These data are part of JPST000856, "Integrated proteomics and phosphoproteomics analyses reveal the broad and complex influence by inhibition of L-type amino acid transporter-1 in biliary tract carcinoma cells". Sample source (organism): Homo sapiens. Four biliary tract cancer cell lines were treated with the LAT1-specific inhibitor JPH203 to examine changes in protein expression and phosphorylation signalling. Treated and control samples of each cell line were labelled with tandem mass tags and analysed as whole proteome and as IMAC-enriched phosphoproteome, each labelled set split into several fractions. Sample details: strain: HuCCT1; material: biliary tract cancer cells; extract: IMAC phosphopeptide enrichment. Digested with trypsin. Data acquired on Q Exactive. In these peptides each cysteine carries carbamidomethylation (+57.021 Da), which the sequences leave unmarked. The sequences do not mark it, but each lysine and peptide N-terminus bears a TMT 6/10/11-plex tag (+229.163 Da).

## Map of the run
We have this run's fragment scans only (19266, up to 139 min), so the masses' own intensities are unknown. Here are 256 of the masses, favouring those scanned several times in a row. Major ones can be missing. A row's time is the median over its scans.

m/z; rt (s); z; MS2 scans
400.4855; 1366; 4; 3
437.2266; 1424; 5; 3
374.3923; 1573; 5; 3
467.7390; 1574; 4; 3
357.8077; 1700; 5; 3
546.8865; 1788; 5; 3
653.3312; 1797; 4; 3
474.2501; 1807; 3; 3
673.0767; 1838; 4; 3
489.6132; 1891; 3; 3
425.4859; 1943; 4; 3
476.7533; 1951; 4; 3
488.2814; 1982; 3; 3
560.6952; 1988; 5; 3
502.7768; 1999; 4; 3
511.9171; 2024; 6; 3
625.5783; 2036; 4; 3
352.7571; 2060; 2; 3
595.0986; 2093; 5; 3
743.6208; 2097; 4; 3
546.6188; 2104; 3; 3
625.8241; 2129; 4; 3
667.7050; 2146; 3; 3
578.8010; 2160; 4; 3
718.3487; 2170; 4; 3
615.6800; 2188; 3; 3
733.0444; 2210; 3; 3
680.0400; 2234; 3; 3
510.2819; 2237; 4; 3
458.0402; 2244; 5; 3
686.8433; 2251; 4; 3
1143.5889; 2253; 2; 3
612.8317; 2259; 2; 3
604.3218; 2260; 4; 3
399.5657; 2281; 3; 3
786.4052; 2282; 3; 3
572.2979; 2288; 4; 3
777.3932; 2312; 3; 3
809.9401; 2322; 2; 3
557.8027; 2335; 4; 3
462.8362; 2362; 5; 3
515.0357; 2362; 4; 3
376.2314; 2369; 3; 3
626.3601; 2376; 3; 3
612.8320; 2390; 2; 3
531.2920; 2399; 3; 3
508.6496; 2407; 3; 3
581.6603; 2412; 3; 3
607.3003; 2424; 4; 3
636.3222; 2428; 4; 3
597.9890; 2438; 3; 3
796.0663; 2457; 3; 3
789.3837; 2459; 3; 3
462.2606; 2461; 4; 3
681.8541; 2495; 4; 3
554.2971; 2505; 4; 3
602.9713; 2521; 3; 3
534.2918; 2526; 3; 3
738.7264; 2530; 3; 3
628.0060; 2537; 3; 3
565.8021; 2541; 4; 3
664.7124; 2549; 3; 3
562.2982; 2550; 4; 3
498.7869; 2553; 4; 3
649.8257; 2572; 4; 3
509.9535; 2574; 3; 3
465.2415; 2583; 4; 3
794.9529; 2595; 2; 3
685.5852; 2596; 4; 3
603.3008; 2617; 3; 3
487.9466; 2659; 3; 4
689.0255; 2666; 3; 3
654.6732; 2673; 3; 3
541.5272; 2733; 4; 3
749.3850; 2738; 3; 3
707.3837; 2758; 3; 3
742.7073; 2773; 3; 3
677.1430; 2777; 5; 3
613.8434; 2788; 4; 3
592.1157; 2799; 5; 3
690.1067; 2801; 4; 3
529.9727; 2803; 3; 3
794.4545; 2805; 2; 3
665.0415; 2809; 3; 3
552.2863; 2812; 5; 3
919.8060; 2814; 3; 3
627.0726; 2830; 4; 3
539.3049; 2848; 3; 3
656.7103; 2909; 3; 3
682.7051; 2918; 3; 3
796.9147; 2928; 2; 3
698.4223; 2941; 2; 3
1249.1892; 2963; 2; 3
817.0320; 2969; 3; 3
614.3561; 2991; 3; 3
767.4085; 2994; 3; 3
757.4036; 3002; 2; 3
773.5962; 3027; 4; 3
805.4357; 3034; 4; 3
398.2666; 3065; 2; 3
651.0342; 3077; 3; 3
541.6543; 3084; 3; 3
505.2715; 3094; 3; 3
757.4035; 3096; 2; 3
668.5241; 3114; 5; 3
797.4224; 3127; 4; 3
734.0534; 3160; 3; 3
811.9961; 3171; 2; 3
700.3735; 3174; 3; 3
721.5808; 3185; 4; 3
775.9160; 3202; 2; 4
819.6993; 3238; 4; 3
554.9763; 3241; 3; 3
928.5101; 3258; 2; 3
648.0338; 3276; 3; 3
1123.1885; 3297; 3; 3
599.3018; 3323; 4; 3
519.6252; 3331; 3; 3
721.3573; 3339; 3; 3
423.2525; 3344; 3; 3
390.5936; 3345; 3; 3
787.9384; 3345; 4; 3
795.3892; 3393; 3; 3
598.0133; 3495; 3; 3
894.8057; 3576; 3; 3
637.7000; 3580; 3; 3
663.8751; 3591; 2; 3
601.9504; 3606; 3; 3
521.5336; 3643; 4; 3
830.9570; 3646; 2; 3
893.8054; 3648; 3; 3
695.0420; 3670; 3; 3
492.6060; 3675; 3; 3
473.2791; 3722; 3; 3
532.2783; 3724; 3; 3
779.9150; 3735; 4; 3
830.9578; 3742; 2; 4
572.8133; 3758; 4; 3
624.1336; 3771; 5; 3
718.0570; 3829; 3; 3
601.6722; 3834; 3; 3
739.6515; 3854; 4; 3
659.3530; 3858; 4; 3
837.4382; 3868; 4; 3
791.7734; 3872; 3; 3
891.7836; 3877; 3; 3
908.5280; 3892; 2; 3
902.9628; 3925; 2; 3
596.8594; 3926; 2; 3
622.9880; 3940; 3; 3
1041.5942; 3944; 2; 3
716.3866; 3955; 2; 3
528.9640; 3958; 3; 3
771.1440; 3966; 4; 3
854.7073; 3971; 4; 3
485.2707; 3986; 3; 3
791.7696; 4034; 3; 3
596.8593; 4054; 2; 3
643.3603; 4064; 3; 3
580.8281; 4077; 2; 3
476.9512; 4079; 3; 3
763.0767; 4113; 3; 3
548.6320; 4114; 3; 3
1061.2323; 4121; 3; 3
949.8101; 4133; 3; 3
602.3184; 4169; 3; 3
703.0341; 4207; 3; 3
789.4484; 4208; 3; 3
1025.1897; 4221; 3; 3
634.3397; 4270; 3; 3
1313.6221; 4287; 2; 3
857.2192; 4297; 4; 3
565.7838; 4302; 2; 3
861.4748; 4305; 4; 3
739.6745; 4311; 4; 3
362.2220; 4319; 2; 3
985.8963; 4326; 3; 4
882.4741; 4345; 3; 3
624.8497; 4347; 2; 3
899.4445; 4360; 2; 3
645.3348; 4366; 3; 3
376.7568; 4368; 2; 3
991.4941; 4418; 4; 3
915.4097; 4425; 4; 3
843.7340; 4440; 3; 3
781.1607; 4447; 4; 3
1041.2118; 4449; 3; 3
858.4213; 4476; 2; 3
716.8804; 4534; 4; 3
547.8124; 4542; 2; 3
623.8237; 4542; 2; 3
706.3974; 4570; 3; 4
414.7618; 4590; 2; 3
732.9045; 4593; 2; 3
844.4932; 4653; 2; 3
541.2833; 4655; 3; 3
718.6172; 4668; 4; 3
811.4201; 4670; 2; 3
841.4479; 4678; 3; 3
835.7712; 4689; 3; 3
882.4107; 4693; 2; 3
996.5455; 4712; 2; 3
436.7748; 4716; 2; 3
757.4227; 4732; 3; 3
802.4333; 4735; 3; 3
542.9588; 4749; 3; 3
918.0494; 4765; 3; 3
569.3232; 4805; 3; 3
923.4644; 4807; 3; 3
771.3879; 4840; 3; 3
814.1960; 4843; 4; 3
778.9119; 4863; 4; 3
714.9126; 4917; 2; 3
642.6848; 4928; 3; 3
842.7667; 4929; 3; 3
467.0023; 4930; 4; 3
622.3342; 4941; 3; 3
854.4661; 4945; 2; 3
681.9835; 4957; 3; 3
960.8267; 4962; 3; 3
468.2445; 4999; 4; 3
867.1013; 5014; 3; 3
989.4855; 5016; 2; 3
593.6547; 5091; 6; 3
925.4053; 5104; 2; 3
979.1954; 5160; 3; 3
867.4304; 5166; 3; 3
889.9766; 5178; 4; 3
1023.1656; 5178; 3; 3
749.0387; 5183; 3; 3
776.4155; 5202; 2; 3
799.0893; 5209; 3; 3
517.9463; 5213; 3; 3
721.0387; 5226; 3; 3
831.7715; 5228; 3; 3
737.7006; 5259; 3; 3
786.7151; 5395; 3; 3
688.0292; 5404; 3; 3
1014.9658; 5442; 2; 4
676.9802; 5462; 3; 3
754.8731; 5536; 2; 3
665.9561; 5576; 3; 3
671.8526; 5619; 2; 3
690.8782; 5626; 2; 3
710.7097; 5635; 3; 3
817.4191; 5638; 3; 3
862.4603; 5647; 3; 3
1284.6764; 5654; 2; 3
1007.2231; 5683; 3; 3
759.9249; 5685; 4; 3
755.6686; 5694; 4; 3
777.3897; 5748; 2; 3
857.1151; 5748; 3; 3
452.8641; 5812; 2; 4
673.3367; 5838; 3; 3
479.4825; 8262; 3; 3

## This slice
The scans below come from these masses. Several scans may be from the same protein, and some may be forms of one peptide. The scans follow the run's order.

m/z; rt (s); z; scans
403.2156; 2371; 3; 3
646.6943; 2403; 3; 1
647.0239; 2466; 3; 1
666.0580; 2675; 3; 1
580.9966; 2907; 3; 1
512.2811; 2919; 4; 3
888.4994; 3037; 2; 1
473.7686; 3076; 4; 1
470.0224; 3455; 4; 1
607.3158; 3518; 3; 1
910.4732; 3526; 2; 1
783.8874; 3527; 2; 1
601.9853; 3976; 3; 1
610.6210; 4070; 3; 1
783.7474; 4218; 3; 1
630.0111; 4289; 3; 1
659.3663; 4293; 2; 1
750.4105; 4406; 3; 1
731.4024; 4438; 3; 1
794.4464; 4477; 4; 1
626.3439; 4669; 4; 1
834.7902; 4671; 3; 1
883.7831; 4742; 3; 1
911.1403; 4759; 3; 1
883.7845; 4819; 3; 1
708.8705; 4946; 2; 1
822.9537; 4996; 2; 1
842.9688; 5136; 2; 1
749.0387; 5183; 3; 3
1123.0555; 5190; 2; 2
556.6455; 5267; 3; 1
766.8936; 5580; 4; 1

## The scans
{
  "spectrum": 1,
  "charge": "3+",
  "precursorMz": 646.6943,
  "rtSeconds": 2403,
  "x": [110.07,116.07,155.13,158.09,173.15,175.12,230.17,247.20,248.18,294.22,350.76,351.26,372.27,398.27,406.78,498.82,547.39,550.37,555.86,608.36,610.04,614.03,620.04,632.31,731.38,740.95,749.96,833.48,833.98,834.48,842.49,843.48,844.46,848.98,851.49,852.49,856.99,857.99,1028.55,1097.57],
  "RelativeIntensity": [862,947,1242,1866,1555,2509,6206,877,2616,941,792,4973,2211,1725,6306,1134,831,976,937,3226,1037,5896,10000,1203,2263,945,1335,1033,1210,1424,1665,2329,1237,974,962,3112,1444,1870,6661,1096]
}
Matched peaks:
175.12 y1 +R
632.31 y6
731.38 y7 +V
844.46 y8 +I
1028.55 y10 +PS
294.22 b1^2 +K
372.27 b2^2 +R
158.09 y1-NH3
1097.57 y11-H3PO4
406.78 b3-H3PO4^2
498.82 b5-H3PO4^2
740.95 b10-H3PO4^2
614.03 precursor-H3PO4^3
230.17 intact tag
First choice: KRS(ph)PSIVASNQGR
Estimated confidence: 99%

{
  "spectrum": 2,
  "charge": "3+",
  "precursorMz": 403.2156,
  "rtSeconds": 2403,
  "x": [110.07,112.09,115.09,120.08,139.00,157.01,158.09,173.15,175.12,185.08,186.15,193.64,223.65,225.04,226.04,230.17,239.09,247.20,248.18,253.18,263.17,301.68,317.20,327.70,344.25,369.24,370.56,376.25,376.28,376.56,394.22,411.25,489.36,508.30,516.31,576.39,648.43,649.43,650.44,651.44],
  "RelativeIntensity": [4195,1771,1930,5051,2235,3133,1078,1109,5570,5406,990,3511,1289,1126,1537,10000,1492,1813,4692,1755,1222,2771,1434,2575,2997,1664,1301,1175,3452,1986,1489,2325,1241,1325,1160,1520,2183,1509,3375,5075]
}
Matched peaks: nothing assigned
First choice: no reliable match

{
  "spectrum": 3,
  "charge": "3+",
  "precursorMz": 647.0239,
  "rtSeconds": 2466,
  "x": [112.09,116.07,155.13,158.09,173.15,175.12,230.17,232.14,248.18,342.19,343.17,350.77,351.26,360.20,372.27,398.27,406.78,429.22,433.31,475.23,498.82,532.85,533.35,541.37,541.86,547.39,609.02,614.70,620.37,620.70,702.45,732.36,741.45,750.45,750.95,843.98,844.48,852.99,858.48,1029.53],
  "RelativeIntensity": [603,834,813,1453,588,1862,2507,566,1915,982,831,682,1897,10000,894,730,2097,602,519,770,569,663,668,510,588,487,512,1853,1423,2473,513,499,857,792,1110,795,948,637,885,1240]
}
Matched peaks:
175.12 y1 +R
232.14 y2 +G
360.20 y3 +Q
372.27 b2^2 +KR
158.09 y1-NH3
342.19 y3-H2O
343.17 y3-NH3
406.78 b3-H3PO4^2
498.82 b5-H3PO4^2
112.09 immonium R-NH3
230.17 intact tag
First choice: KRS(ph)PSIVASNQGR via the M+1 peak
Estimated confidence: 20%
Alternative assignments: KRSPSIVAS(ph)N(deam)QGR, probability 15%

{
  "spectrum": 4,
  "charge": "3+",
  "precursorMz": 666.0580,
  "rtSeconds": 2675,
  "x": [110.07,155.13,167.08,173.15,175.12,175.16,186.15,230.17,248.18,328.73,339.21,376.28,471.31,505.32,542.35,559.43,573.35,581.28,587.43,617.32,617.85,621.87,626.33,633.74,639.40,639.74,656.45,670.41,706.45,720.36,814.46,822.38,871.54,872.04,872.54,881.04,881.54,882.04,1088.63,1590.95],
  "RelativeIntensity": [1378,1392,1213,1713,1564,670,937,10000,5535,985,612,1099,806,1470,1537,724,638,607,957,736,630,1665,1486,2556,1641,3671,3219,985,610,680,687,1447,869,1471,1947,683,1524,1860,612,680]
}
Matched peaks:
376.28 y1 +K
505.32 y2 +E
573.35 y6^2
621.87 y7^2 +P
587.43 b1 +K
656.45 b2-H3PO4
328.73 b2-H3PO4^2
559.43 a1
230.17 intact tag
First choice: KS(ph)PPKADEK
Estimated confidence: 99%

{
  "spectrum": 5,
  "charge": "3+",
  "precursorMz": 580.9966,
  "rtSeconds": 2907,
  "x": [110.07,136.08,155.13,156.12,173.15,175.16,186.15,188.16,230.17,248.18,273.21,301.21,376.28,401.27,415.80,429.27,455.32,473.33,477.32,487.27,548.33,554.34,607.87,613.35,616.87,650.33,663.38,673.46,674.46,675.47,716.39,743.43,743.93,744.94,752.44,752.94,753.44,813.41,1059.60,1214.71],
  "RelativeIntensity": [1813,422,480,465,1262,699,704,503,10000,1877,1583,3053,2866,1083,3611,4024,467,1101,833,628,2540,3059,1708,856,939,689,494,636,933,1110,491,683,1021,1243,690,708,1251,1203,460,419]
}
Matched peaks:
376.28 y1 +K
415.80 y3^2 +PK
301.21 b1 +A
429.27 b2 +Q
613.35 b4 +PS
607.87 y7-H3PO4^2
813.41 b6-H3PO4
273.21 a1
401.27 a2
548.33 precursor-H3PO4^3
230.17 intact tag
First choice: AQPSMS(ph)PKK
Estimated confidence: 98%

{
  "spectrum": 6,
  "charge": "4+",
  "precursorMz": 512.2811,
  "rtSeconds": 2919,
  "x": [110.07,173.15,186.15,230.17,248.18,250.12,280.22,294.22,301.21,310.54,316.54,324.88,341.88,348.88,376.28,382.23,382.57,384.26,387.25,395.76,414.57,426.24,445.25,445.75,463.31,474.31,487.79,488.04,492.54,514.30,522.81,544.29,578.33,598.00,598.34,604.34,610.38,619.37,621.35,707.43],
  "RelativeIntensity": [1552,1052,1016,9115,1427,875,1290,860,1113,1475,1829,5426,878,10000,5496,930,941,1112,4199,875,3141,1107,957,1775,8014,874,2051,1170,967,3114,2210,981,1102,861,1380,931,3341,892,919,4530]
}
Matched peaks:
376.28 y1 +K
463.31 y2 +S
610.38 y3 +F
707.43 y4 +P
294.22 b1^2 +K
387.25 b3^2 +AD
310.54 b4^3 +R
522.81 b5^2 +D
348.88 b5^3
514.30 b5-NH3^2
578.33 b6-NH3^2
621.35 b7-H3PO4^2
487.79 precursor-H3PO4^4
230.17 intact tag
488.04 precursor-H3PO4^4+i
First choice: KADRDQS(ph)PFSK
Estimated confidence: 99%

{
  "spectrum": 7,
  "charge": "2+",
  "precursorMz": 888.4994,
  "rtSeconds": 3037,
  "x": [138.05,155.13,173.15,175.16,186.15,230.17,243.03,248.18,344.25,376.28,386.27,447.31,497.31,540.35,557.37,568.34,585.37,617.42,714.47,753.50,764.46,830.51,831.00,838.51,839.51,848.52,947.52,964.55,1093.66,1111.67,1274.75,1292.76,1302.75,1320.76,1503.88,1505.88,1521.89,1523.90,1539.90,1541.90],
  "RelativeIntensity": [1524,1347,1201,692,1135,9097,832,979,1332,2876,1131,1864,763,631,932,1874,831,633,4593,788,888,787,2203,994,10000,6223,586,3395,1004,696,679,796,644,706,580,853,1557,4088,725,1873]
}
Matched peaks:
376.28 y1 +K
447.31 y2 +A
617.42 y4 +GL
714.47 y5 +P
386.27 b1 +R
585.37 b4 +AGA
838.51 b7 +PVG
1093.66 y10-H3PO4
1292.76 y13-H3PO4
497.31 b3-NH3
568.34 b4-NH3
764.46 b6-NH3
964.55 b9-H3PO4
1302.75 b13-H3PO4
557.37 a4
839.51 precursor-H3PO4^2
230.17 intact tag
First choice: RAGAPVGGS(ph)PGLAK
Estimated confidence: 99%

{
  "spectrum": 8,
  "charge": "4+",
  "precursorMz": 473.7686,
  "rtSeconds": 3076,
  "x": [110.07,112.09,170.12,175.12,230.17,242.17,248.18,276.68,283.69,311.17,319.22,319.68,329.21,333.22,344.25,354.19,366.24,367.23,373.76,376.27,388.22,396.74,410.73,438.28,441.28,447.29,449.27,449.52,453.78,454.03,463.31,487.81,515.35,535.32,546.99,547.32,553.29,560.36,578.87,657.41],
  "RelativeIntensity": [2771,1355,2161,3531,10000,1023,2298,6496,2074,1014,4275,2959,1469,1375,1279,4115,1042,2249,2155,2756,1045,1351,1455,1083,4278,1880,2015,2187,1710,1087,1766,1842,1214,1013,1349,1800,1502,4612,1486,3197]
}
Matched peaks:
175.12 y1 +R
373.76 y4^2 +TLK
438.28 y5^2 +E
487.81 y6^2 +V
367.23 b1 +H
319.68 b3^2 +RD
515.35 y2-NH3
578.87 y8-H3PO4^2
311.17 b3-NH3^2
354.19 b4-H3PO4^2
410.73 b5-H3PO4^2
449.27 precursor-H3PO4^4
110.07 immonium H
112.09 immonium R-NH3
230.17 intact tag
449.52 precursor-H3PO4^4+i
First choice: HRDS(ph)IVETLKR
Estimated confidence: 99%

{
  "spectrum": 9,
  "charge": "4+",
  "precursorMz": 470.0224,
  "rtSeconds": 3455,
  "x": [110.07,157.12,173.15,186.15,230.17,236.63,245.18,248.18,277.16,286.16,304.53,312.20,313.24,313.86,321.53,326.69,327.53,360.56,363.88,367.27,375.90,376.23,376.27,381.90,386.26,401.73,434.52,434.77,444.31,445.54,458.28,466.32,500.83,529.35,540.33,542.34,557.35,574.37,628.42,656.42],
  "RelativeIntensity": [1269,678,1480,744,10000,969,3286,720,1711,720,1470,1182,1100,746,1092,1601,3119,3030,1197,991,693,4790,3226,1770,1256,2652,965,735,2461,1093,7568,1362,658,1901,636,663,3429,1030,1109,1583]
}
Matched peaks: nothing assigned
First choice: unidentified

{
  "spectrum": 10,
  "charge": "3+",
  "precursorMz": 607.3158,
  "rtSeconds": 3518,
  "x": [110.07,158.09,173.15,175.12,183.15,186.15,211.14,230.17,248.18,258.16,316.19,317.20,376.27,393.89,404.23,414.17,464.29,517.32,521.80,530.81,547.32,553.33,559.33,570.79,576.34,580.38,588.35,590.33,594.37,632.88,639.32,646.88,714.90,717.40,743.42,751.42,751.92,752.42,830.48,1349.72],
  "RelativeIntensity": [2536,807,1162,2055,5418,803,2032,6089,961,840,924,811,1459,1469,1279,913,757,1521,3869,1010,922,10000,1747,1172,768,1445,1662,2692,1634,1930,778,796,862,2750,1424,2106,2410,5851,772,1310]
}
Matched peaks:
175.12 y1 +R
317.20 b1 +S
404.23 b2 +S
517.32 b3 +L
588.35 b4 +A
717.40 b5 +E
830.48 b6 +L
594.37 b7^2 +K
158.09 y1-NH3
230.17 intact tag
First choice: SSLAELKGSM(ox)S(ph)R
Estimated confidence: 50%
Alternative assignments: SSLAELKGS(ph)M(ox)SR, probability 45%
These differ only in where the modification sits.

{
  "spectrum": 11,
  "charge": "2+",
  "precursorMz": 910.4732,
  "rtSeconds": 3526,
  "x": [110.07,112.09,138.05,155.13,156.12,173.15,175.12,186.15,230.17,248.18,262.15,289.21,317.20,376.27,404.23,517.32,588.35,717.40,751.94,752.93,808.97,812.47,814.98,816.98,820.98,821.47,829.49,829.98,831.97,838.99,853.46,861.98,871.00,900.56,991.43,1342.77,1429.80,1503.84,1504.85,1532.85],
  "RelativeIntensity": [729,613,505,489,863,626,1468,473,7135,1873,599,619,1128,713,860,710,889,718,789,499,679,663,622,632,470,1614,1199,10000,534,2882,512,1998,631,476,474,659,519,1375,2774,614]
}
Matched peaks:
175.12 y1 +R
262.15 y2 +S
317.20 b1 +S
404.23 b2 +S
517.32 b3 +L
588.35 b4 +A
717.40 b5 +E
812.47 b6-H2O
289.21 a1
112.09 immonium R-NH3
230.17 intact tag
First choice: SSLAELKGS(ph)M(ox)SR
Estimated confidence: 80%
Alternative assignments: SSLAELKGSM(ox)S(ph)R, probability 5%
These differ only in where the modification sits.

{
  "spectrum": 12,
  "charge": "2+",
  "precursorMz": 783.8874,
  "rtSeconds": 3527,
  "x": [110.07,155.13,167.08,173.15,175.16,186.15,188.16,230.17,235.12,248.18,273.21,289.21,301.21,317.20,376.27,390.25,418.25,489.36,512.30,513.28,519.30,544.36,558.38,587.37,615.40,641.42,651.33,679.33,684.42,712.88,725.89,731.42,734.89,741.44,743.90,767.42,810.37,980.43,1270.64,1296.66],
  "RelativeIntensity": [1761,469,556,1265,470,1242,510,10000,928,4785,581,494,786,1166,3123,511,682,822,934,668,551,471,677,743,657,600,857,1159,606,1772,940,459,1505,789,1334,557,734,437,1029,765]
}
Matched peaks:
376.27 y1 +K
489.36 y2 +L
317.20 b1 +S
418.25 b2 +T
519.30 b3 +T
679.33 b4 +C
810.37 b5 +M
558.38 y3-H3PO4
980.43 b7-H3PO4
289.21 a1
390.25 a2
651.33 a4
734.89 precursor-H3PO4^2
230.17 intact tag
First choice: STTCMTS(ph)LK
Estimated confidence: 90%
Alternative assignments: STTCMT(ph)SLK, probability 10%
These differ only in where the modification sits.

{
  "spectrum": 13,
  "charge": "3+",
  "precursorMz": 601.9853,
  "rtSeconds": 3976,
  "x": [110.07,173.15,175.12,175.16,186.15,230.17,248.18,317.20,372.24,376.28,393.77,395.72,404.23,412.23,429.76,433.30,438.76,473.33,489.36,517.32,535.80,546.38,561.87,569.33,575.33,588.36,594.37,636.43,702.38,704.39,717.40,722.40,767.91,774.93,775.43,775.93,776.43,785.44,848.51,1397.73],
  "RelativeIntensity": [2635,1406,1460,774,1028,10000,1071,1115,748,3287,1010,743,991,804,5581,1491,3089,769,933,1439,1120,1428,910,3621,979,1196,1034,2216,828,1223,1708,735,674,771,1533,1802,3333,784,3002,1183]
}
Matched peaks:
175.12 y1 +R
317.20 b1 +S
404.23 b2 +S
517.32 b3 +L
588.36 b4 +A
717.40 b5 +E
594.37 b7^2 +LK
569.33 precursor-H3PO4^3
230.17 intact tag
First choice: SSLAELKGSMS(ph)R
Estimated confidence: 50%
Alternative assignments: SSLAELKGS(ph)MSR, probability 45%
These differ only in where the modification sits.

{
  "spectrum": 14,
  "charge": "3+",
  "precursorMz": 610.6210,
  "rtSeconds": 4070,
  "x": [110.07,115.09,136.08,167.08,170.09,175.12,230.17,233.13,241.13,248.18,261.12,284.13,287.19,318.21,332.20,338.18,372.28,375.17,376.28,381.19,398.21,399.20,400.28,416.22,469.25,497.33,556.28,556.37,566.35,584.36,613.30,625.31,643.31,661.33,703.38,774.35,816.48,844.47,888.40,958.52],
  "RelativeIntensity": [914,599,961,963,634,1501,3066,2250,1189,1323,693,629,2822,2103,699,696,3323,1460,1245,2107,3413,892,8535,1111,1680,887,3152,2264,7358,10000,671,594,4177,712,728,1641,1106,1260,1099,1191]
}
Matched peaks:
175.12 y1 +R
416.22 y4 +PGS
287.19 b1 +G
400.28 b2 +L
497.33 b3 +P
584.36 b4 +S
844.47 b6 +PY
958.52 b7 +N
398.21 y4-H2O
399.20 y4-NH3
469.25 y5-H2O
556.28 y6-H3PO4
643.31 y7-H3PO4
774.35 y8-H3PO4
888.40 y9-H3PO4
566.35 b4-H2O
372.28 a2
556.37 a4
816.48 a6
233.13 internal PY-CO
261.12 internal PY
375.17 internal PYN
136.08 immonium Y
230.17 intact tag
First choice: GLPSPYNMSS(ph)APGSR
Estimated confidence: 65%
Alternative assignments: GLPSPYNMSSAPGS(ph)R, probability 35%
These differ only in where the modification sits.

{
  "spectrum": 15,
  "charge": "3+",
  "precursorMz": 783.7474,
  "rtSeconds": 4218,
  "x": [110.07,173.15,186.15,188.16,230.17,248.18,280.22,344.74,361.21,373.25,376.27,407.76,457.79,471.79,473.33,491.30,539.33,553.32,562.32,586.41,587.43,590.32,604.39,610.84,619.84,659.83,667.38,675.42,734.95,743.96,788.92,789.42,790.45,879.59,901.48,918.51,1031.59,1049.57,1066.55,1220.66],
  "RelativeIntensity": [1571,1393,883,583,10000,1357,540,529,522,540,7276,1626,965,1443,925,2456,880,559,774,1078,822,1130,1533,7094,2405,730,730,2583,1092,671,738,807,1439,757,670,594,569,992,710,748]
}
Matched peaks:
376.27 y1 +K
491.30 y2 +D
604.39 y3 +I
675.42 y4 +A
790.45 y5 +D
918.51 y6 +Q
1031.59 y7 +I
587.43 b1 +K
344.74 b2^2 +T
373.25 b3^2 +G
659.83 b7^2
901.48 y6-NH3
407.76 b4-H3PO4^2
471.79 b5-H3PO4^2
553.32 b6-H3PO4^2
1220.66 b7-H3PO4
610.84 b7-H3PO4^2
667.38 b8-H3PO4^2
788.92 b10-H3PO4^2
230.17 intact tag
789.42 b10-H3PO4^2+i
First choice: KTGS(ph)QYDIQDAIDK
Estimated confidence: 99%

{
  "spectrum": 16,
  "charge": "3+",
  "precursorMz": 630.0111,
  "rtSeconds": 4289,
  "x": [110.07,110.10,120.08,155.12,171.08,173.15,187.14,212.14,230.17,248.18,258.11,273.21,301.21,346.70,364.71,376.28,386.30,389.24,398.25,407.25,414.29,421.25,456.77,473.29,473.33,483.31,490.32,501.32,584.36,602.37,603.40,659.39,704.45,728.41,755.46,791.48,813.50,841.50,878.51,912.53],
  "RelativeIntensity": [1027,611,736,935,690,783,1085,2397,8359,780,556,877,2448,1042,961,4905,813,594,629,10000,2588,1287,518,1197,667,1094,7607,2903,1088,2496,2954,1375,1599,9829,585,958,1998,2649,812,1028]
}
Matched peaks:
376.28 y1 +K
490.32 y2 +N
603.40 y3 +L
704.45 y4 +T
791.48 y5 +S
878.51 y6 +S
301.21 b1 +A
414.29 b2 +I
501.32 b3 +S
602.37 b4 +T
659.39 b5 +G
473.29 y2-NH3
483.31 b3-H2O
584.36 b4-H2O
728.41 b6-H3PO4
841.50 b7-H3PO4
912.53 b8-H3PO4
273.21 a1
386.30 a2
473.33 a3
230.17 intact tag
First choice: AISTGS(ph)LASSTLNK
Estimated confidence: 99%

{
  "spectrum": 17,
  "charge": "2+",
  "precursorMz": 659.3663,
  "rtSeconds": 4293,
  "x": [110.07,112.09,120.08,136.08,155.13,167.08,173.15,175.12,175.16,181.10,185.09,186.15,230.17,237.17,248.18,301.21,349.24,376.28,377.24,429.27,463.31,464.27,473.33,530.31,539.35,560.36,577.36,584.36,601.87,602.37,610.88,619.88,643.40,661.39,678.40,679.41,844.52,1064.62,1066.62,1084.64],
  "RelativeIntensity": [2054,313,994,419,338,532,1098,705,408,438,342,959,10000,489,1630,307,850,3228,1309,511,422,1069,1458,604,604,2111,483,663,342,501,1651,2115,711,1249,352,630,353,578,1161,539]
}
Matched peaks:
376.28 y1 +K
463.31 y2 +S
560.36 y3 +P
377.24 b1 +F
577.36 b3 +VT
643.40 y4-H3PO4
349.24 a1
120.08 immonium F
230.17 intact tag
First choice: FVTT(ph)PSK
Estimated confidence: 99%

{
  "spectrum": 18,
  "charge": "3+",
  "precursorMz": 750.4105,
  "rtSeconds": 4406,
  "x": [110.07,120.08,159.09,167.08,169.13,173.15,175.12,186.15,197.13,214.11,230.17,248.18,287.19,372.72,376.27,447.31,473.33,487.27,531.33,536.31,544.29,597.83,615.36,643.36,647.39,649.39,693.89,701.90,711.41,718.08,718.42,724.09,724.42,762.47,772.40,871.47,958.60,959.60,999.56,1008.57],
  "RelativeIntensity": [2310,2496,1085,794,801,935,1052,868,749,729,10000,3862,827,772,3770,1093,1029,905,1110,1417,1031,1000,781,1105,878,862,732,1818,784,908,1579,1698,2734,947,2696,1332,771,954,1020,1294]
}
Matched peaks:
376.27 y1 +K
536.31 y2 +C
649.39 y3 +L
762.47 y4 +L
958.60 y6 +PV
287.19 b1 +G
487.27 b3 +AE
544.29 b4 +G
643.36 b5 +V
772.40 b6 +E
871.47 b7 +V
615.36 a5
230.17 intact tag
First choice: GAEGVEVPRS(ph)PVLLCK
Estimated confidence: 99%

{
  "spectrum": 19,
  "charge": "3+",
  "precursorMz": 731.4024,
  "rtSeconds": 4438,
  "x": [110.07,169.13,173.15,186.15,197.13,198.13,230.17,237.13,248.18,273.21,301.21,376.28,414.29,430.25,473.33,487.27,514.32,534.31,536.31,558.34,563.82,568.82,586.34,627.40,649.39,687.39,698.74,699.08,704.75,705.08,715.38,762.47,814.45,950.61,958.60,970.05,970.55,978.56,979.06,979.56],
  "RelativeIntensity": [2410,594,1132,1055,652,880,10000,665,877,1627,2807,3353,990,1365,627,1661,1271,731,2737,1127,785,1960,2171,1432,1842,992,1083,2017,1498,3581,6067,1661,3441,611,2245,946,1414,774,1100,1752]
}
Against scan 18, this peptide measures about 57.02 Da lighter. Recurring here: that scan's y1, y2, y3, y4 and y6. Shifted by that mass: scan 18's b3 to 430.25 (b2 here), b4 to 487.27 (b3 here), b5 to 586.34 (b4 here), b6 to 715.38 (b5 here), b7 to 814.45 (b6 here).
Matched peaks:
376.28 y1 +K
536.31 y2 +C
649.39 y3 +L
762.47 y4 +L
958.60 y6 +PV
301.21 b1 +A
430.25 b2 +E
487.27 b3 +G
586.34 b4 +V
715.38 b5 +E
814.45 b6 +V
534.31 b8^2 +PR
568.82 b9-H3PO4^2
273.21 a1
558.34 a4
687.39 a5
698.74 precursor-H3PO4^3
169.13 internal VP-CO
197.13 internal VP
230.17 intact tag
699.08 precursor-H3PO4^3+i
First choice: AEGVEVPRS(ph)PVLLCK
Estimated confidence: 99%

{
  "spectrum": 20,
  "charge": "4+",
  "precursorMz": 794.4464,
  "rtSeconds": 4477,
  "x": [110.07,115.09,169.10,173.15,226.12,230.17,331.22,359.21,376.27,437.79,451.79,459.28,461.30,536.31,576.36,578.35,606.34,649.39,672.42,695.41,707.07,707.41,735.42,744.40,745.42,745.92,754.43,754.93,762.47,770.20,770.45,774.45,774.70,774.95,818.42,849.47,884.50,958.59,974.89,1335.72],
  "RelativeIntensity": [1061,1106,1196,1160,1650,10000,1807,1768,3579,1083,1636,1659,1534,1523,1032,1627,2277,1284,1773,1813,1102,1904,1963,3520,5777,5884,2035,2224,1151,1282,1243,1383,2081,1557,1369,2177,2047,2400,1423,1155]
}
Compared with scan 18, this peptide measures about 925.55 Da heavier. The peaks in common include that scan's y1, y2, y3, y4 and y6.
Matched peaks:
376.27 y1 +K
536.31 y2 +C
649.39 y3 +L
762.47 y4 +L
958.59 y6 +PV
359.21 b1 +E
451.79 b4^2 +VSK
735.42 b11^2
849.47 b13^2 +VE
331.22 a1
230.17 intact tag
First choice: EVSKPVGGAEGVEVPRS(ph)PVLLCK
Estimated confidence: 90%

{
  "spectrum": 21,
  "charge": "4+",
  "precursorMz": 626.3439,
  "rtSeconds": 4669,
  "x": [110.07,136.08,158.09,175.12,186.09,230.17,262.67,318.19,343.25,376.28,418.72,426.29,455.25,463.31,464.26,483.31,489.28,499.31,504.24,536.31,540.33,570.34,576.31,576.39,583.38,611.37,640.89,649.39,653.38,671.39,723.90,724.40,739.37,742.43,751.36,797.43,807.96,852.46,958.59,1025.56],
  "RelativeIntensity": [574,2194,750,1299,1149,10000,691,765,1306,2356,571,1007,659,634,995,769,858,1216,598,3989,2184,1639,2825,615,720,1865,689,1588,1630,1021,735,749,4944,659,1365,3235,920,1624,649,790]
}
Compared with scan 18, this peptide measures about 253.14 Da heavier. Shared peaks include that scan's y1, y2, y3 and y6. Moved by the same mass: that scan's b1 to 540.33 (b4 here), b4 to 797.43 (b7 here).
Matched peaks:
376.28 y1 +K
536.31 y2 +C
649.39 y3 +L
958.59 y6 +PVL
426.29 b2 +PV
483.31 b3 +G
540.33 b4 +G
611.37 b5 +A
797.43 b7 +EG
640.89 y9-H3PO4^2
723.90 b13-H3PO4^2
583.38 a5
186.09 internal GGA
230.17 intact tag
724.40 b13-H3PO4^2+i
First choice: PVGGAEGVEVPRS(ph)PVLLCK
Estimated confidence: 99%

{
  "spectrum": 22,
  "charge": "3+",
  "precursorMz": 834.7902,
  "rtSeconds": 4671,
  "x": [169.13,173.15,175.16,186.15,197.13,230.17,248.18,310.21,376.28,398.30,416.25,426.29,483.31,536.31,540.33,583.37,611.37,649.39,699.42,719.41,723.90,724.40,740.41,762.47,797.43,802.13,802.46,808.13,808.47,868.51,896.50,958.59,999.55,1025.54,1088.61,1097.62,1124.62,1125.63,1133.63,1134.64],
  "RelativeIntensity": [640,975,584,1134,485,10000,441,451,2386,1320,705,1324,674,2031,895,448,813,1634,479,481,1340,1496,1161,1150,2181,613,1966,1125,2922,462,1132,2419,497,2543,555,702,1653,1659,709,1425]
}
Same neutral mass as scan 21, at another charge and at about the same time. Shared peaks include that scan's b3, b4, b5, b7, y1, y2, y3 and y6.
Matched peaks:
376.28 y1 +K
536.31 y2 +C
649.39 y3 +L
762.47 y4 +L
958.59 y6 +PV
426.29 b2 +PV
483.31 b3 +G
540.33 b4 +G
611.37 b5 +A
740.41 b6 +E
797.43 b7 +G
896.50 b8 +V
1025.54 b9 +E
1124.62 b10 +V
723.90 b13-H3PO4^2
398.30 a2
583.37 a5
868.51 a8
802.13 precursor-H3PO4^3
169.13 internal VP-CO
197.13 internal VP
310.21 internal PVL
230.17 intact tag
724.40 b13-H3PO4^2+i
1125.63 b10+i
First choice: PVGGAEGVEVPRS(ph)PVLLCK
Estimated confidence: 99%

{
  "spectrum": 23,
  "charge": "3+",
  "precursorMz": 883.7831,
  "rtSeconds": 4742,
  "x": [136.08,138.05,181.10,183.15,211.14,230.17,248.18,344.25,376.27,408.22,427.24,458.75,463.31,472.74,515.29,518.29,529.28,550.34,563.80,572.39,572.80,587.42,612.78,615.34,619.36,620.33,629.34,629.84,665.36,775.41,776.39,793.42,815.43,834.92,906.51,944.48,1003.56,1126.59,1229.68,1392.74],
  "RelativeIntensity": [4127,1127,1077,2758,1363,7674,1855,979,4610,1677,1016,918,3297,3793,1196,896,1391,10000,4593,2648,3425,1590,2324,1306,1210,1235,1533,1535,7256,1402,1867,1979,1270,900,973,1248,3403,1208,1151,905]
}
Matched peaks:
376.27 y1 +K
463.31 y2 +S
550.34 y3 +S
665.36 y4 +N(deam)
793.42 y5 +Q
906.51 y6 +L
1003.56 y7 +P
775.41 y5-H2O
776.39 y5-NH3
815.43 b5-H3PO4
408.22 b5-H3PO4^2
944.48 b6-H3PO4
472.74 b6-H3PO4^2
529.28 b7-H3PO4^2
572.80 b8-H3PO4^2
612.78 b8-H2O^2
629.34 b9-H3PO4^2
183.15 internal PL-CO
211.14 internal PL
136.08 immonium Y
230.17 intact tag
629.84 b9-H3PO4^2+i
First choice: RLS(ph)CSELSLYQPLQN(deam)SSK
Estimated confidence: 90%

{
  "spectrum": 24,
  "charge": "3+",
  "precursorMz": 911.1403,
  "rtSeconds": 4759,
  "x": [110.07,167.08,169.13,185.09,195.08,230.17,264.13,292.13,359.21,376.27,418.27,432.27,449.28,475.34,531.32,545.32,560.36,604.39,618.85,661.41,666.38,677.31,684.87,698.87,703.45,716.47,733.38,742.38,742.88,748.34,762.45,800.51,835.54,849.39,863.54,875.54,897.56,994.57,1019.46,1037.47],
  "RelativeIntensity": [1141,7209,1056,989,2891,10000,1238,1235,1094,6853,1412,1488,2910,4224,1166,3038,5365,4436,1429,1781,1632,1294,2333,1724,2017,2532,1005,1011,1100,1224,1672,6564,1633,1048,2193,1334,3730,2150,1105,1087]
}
Matched peaks:
376.27 y1 +K
475.34 y2 +V
604.39 y3 +E
703.45 y4 +V
800.51 y5 +P
897.56 y6 +P
449.28 y6^2
359.21 b1 +E
716.47 b2 +K
863.54 b3 +F
432.27 b3^2
545.32 b5^2 +PE
618.85 b6^2 +F
698.87 b7^2 +C
742.38 b8^2 +S
733.38 b8-H2O^2
835.54 a3
167.08 internal SP-H2O
185.09 internal SP
230.17 intact tag
742.88 b8^2+i
First choice: EKFPEFCSSPS(ph)PPVEVK
Estimated confidence: 50%
Alternative assignments: EKFPEFCSS(ph)PSPPVEVK, probability 40%; EKFPEFCS(ph)SPSPPVEVK, probability 10%
These differ only in where the modification sits.

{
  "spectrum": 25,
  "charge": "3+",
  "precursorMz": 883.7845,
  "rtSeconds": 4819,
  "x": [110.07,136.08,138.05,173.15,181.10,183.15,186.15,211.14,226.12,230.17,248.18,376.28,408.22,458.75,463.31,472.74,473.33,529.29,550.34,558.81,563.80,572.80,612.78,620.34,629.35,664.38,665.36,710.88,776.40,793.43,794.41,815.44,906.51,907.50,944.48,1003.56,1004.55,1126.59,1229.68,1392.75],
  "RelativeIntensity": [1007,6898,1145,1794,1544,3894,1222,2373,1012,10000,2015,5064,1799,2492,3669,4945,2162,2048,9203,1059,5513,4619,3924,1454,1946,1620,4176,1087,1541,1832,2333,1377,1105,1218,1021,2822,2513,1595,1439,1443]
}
The same precursor as scan 23. A modification may sit on another residue here, which would move the fragments between the two sites. The peaks in common include that scan's y1, y2, y3, y4, y5, y6 and y7.
Matched peaks:
376.28 y1 +K
463.31 y2 +S
550.34 y3 +S
665.36 y4 +N(deam)
793.43 y5 +Q
906.51 y6 +L
1003.56 y7 +P
776.40 y5-NH3
815.44 b5-H3PO4
408.22 b5-H3PO4^2
944.48 b6-H3PO4
472.74 b6-H3PO4^2
529.29 b7-H3PO4^2
572.80 b8-H3PO4^2
612.78 b8-H2O^2
629.35 b9-H3PO4^2
710.88 b10-H3PO4^2
183.15 internal PL-CO
211.14 internal PL
226.12 internal QP
136.08 immonium Y
230.17 intact tag
First choice: RLSCS(ph)ELSLYQPLQN(deam)SSK
Estimated confidence: 85%

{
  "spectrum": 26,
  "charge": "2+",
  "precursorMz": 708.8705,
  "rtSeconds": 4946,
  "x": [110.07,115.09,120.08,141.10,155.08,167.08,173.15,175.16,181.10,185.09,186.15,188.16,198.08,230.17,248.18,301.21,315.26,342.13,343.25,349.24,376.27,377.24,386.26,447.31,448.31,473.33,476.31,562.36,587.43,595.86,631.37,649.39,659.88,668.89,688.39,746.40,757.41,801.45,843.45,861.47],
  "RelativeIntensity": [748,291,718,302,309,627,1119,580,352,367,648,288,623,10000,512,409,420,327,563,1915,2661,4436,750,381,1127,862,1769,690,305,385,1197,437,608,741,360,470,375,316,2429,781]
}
Matched peaks:
376.27 y1 +K
562.36 y2 +W
377.24 b1 +F
476.31 b2 +V
688.39 b4 +PD
631.37 y3-H3PO4
746.40 y4-H3PO4
843.45 y5-H3PO4
757.41 b5-H3PO4
349.24 a1
448.31 a2
659.88 precursor-H3PO4^2
120.08 immonium F
230.17 intact tag
First choice: FVPDS(ph)WK
Estimated confidence: 99%

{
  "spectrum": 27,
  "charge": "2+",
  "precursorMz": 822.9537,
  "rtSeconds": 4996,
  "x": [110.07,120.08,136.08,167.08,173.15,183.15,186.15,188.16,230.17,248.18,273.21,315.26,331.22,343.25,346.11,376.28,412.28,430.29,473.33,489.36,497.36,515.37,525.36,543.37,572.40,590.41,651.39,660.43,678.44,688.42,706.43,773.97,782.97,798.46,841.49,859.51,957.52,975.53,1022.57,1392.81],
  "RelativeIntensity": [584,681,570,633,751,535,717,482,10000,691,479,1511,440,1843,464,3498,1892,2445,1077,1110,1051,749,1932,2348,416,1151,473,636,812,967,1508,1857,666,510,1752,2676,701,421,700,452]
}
Matched peaks:
376.28 y1 +K
489.36 y2 +I
343.25 b1 +L
430.29 b2 +S
543.37 b3 +L
706.43 b4 +Y
975.53 b7 +PGD
572.40 y3-H3PO4
841.49 y6-H3PO4
412.28 b2-H2O
525.36 b3-H2O
688.42 b4-H2O
957.52 b7-H2O
315.26 a1
515.37 a3
678.44 a4
773.97 precursor-H3PO4^2
136.08 immonium Y
230.17 intact tag
First choice: LSLYPGDT(ph)IK
Estimated confidence: 65%
Alternative assignments: LS(ph)LYPGDTIK, probability 35%
These differ only in where the modification sits.

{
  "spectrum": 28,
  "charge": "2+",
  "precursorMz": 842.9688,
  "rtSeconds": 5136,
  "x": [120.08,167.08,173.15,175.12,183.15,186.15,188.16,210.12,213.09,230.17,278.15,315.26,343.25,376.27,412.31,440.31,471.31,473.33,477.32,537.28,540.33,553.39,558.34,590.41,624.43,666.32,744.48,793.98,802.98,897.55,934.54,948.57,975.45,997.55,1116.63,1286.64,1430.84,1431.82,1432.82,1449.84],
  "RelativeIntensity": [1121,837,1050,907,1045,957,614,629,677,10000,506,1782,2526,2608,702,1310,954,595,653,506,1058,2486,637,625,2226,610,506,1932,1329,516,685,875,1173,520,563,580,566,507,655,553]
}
Matched peaks:
376.27 y1 +K
477.32 y2 +T
590.41 y3 +L
934.54 y6 +TEN
343.25 b1 +L
471.31 b2 +Q
540.33 b3-H3PO4
997.55 b7-H3PO4
315.26 a1
793.98 precursor-H3PO4^2
230.17 intact tag
First choice: LQS(ph)LTENLTK
Estimated confidence: 75%
Alternative assignments: LQSLT(ph)ENLTK, probability 25%
These differ only in where the modification sits.

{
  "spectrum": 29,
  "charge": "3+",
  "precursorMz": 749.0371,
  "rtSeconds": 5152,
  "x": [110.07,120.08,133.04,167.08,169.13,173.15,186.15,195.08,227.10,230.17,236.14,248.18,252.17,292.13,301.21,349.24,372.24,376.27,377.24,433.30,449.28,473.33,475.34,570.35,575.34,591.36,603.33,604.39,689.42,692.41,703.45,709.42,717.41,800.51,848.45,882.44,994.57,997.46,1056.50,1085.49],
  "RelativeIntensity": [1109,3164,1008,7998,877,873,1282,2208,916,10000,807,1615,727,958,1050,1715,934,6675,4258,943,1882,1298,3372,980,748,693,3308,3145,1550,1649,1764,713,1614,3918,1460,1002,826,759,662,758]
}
Matched peaks:
376.27 y1 +K
475.34 y2 +V
604.39 y3 +E
703.45 y4 +V
800.51 y5 +P
449.28 y6^2 +P
377.24 b1 +F
603.33 b3 +PE
997.46 b6 +FCS
349.24 a1
575.34 a3
227.10 internal PE
120.08 immonium F
133.04 immonium C(cam)
230.17 intact tag
First choice: FPEFCSS(ph)PSPPVEVK
Estimated confidence: 65%
Alternative assignments: FPEFCSSPS(ph)PPVEVK, probability 35%
These differ only in where the modification sits.

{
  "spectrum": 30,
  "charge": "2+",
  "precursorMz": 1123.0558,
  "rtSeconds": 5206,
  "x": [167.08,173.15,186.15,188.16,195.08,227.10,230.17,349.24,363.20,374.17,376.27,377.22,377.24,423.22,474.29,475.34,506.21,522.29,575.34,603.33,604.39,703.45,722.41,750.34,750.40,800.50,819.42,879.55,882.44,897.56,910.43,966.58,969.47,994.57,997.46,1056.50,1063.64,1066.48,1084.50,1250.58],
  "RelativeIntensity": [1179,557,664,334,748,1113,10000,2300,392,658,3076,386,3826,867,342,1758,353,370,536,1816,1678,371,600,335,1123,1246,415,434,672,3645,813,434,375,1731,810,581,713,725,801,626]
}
Matched peaks:
376.27 y1 +K
475.34 y2 +V
604.39 y3 +E
703.45 y4 +V
800.50 y5 +P
897.56 y6 +P
377.24 b1 +F
474.29 b2 +P
603.33 b3 +E
750.40 b4 +F
910.43 b5 +C
997.46 b6 +S
1084.50 b7 +S
879.55 y6-H2O
966.58 y7-H3PO4
1063.64 y8-H3PO4
1066.48 b7-H2O
1250.58 b9-H3PO4
349.24 a1
575.34 a3
722.41 a4
882.44 a5
969.47 a6
1056.50 a7
227.10 internal PE
374.17 internal PEF
423.22 internal PPVE
522.29 internal PPVEV
230.17 intact tag
First choice: FPEFCSSPS(ph)PPVEVK
Estimated confidence: 99%

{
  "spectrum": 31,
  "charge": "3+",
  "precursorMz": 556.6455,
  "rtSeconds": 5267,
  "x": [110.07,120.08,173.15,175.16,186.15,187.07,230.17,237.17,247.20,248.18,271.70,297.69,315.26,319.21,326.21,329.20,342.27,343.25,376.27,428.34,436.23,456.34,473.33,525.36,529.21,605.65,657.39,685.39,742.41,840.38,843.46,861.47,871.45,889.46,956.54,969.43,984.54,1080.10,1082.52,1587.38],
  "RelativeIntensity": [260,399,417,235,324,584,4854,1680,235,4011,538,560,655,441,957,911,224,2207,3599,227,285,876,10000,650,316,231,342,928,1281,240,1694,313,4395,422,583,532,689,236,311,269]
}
Matched peaks:
376.27 y1 +K
473.33 y2 +P
237.17 y2^2
343.25 b1 +I
456.34 b2 +L
840.38 b5 +S(ph)CG
969.43 b6 +E
1082.52 b7 +L
525.36 b3-H3PO4
685.39 b4-H3PO4
742.41 b5-H3PO4
871.45 b6-H3PO4
984.54 b7-H3PO4
315.26 a1
428.34 a2
187.07 internal GE
230.17 intact tag
First choice: ILS(ph)CGELIPK
Estimated confidence: 99%

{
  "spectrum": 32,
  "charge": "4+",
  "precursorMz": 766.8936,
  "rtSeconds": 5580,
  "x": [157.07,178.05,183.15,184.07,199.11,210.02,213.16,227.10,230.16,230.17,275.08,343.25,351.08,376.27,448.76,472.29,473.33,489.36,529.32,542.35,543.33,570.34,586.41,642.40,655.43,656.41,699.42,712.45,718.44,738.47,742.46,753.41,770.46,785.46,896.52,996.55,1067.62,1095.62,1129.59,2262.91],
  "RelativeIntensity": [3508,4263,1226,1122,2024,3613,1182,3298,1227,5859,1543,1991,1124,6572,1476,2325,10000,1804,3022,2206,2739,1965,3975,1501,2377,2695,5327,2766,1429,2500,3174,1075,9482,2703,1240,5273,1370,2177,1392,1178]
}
Matched peaks:
376.27 y1 +K
489.36 y2 +I
586.41 y3 +P
343.25 b1 +L
472.29 b2 +E
543.33 b3 +A
656.41 b4 +I
785.46 b5 +E
1129.59 b8 +TQD
996.55 b7-H2O
275.08 internal GCG
230.17 intact tag
First choice: LEAIETQDPSLGCGLPLNCT(ph)PIK
Estimated confidence: 80%
Alternative assignments: LEAIETQDPS(ph)LGCGLPLNCTPIK, probability 10%
These differ only in where the modification sits.

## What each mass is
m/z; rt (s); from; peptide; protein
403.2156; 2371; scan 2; not assigned; -
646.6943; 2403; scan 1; KRS(ph)PSIVASNQGR; AFAP1L1
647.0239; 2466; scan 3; KRS(ph)PSIVASNQGR via the M+1 peak (only a guess); AFAP1L1, if the peptide is right
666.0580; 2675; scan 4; KS(ph)PPKADEK; PPIG
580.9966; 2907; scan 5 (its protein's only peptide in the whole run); AQPSMS(ph)PKK; ZNF622 (rests on one peptide)
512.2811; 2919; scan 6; KADRDQS(ph)PFSK; PPIG
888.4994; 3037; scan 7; RAGAPVGGS(ph)PGLAK; SRCAP
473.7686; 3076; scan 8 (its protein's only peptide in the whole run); HRDS(ph)IVETLKR; DHX29 (rests on one peptide)
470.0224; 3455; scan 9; not assigned; -
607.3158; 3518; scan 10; SSLAELKGSM(ox)S(ph)R (site uncertain); AFAP1L1
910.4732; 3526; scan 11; SSLAELKGS(ph)M(ox)SR (site uncertain); AFAP1L1
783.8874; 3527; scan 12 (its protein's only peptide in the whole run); STTCMTS(ph)LK (site uncertain); GRPR (rests on one peptide)
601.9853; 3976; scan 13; SSLAELKGSMS(ph)R (site uncertain); AFAP1L1
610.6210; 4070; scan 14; GLPSPYNMSS(ph)APGSR (site uncertain); DSP
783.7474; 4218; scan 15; KTGS(ph)QYDIQDAIDK; DSP
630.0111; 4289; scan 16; AISTGS(ph)LASSTLNK; PTPN13
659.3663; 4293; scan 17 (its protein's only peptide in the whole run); FVTT(ph)PSK; ELK4 (rests on one peptide)
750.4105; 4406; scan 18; GAEGVEVPRS(ph)PVLLCK; AFAP1L1
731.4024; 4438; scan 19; AEGVEVPRS(ph)PVLLCK; AFAP1L1
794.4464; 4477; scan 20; EVSKPVGGAEGVEVPRS(ph)PVLLCK; AFAP1L1
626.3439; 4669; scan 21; PVGGAEGVEVPRS(ph)PVLLCK; AFAP1L1
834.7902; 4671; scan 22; PVGGAEGVEVPRS(ph)PVLLCK; AFAP1L1
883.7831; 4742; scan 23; RLS(ph)CSELSLYQPLQN(deam)SSK; PTPN13
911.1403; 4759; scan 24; EKFPEFCSSPS(ph)PPVEVK (site uncertain); INTS3
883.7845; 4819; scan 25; RLSCS(ph)ELSLYQPLQN(deam)SSK; PTPN13
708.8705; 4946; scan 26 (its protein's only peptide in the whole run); FVPDS(ph)WK; MARVELD2 (rests on one peptide)
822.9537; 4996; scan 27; LSLYPGDT(ph)IK (site uncertain); PTPN13
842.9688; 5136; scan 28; LQS(ph)LTENLTK (site uncertain); DSP
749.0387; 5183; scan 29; FPEFCSS(ph)PSPPVEVK (site uncertain); INTS3
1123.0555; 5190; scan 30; FPEFCSSPS(ph)PPVEVK; INTS3
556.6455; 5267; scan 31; ILS(ph)CGELIPK; PPIG
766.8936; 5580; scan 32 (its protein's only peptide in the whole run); LEAIETQDPSLGCGLPLNCT(ph)PIK (site uncertain); ASF1B (rests on one peptide)

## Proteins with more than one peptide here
- Scans 1, 10, 11, 13, 18, 19, 20, 21 and 22: 6 peptides of Actin filament-associated protein 1-like 1 (AFAP1L1, Q8TED9). These scans cover residues 313-335, 377-388 and 743-755 of its 768 residues. Scan 3 may belong here too.
- Scans 4, 6 and 31: 3 peptides of Peptidyl-prolyl cis-trans isomerase G (PPIG, Q13427). These scans cover residues 171-180, 289-297 and 681-691 of its 754 residues.
- Scans 14, 15 and 28: 3 peptides of Desmoplakin (DSP, P15924). These scans cover residues 1706-1715, 2523-2536 and 2812-2826 of its 2871 residues.
- Scans 16, 23, 25 and 27: 3 peptides of Tyrosine-protein phosphatase non-receptor type 13 (PTPN13, Q12923). These scans cover residues 501-510, 906-919 and 934-951 of its 2485 residues.
- Scans 24, 29 and 30: 2 peptides of Integrator complex subunit 3 (INTS3, Q68E01). These scans cover residues 492-508 of its 1043 residues.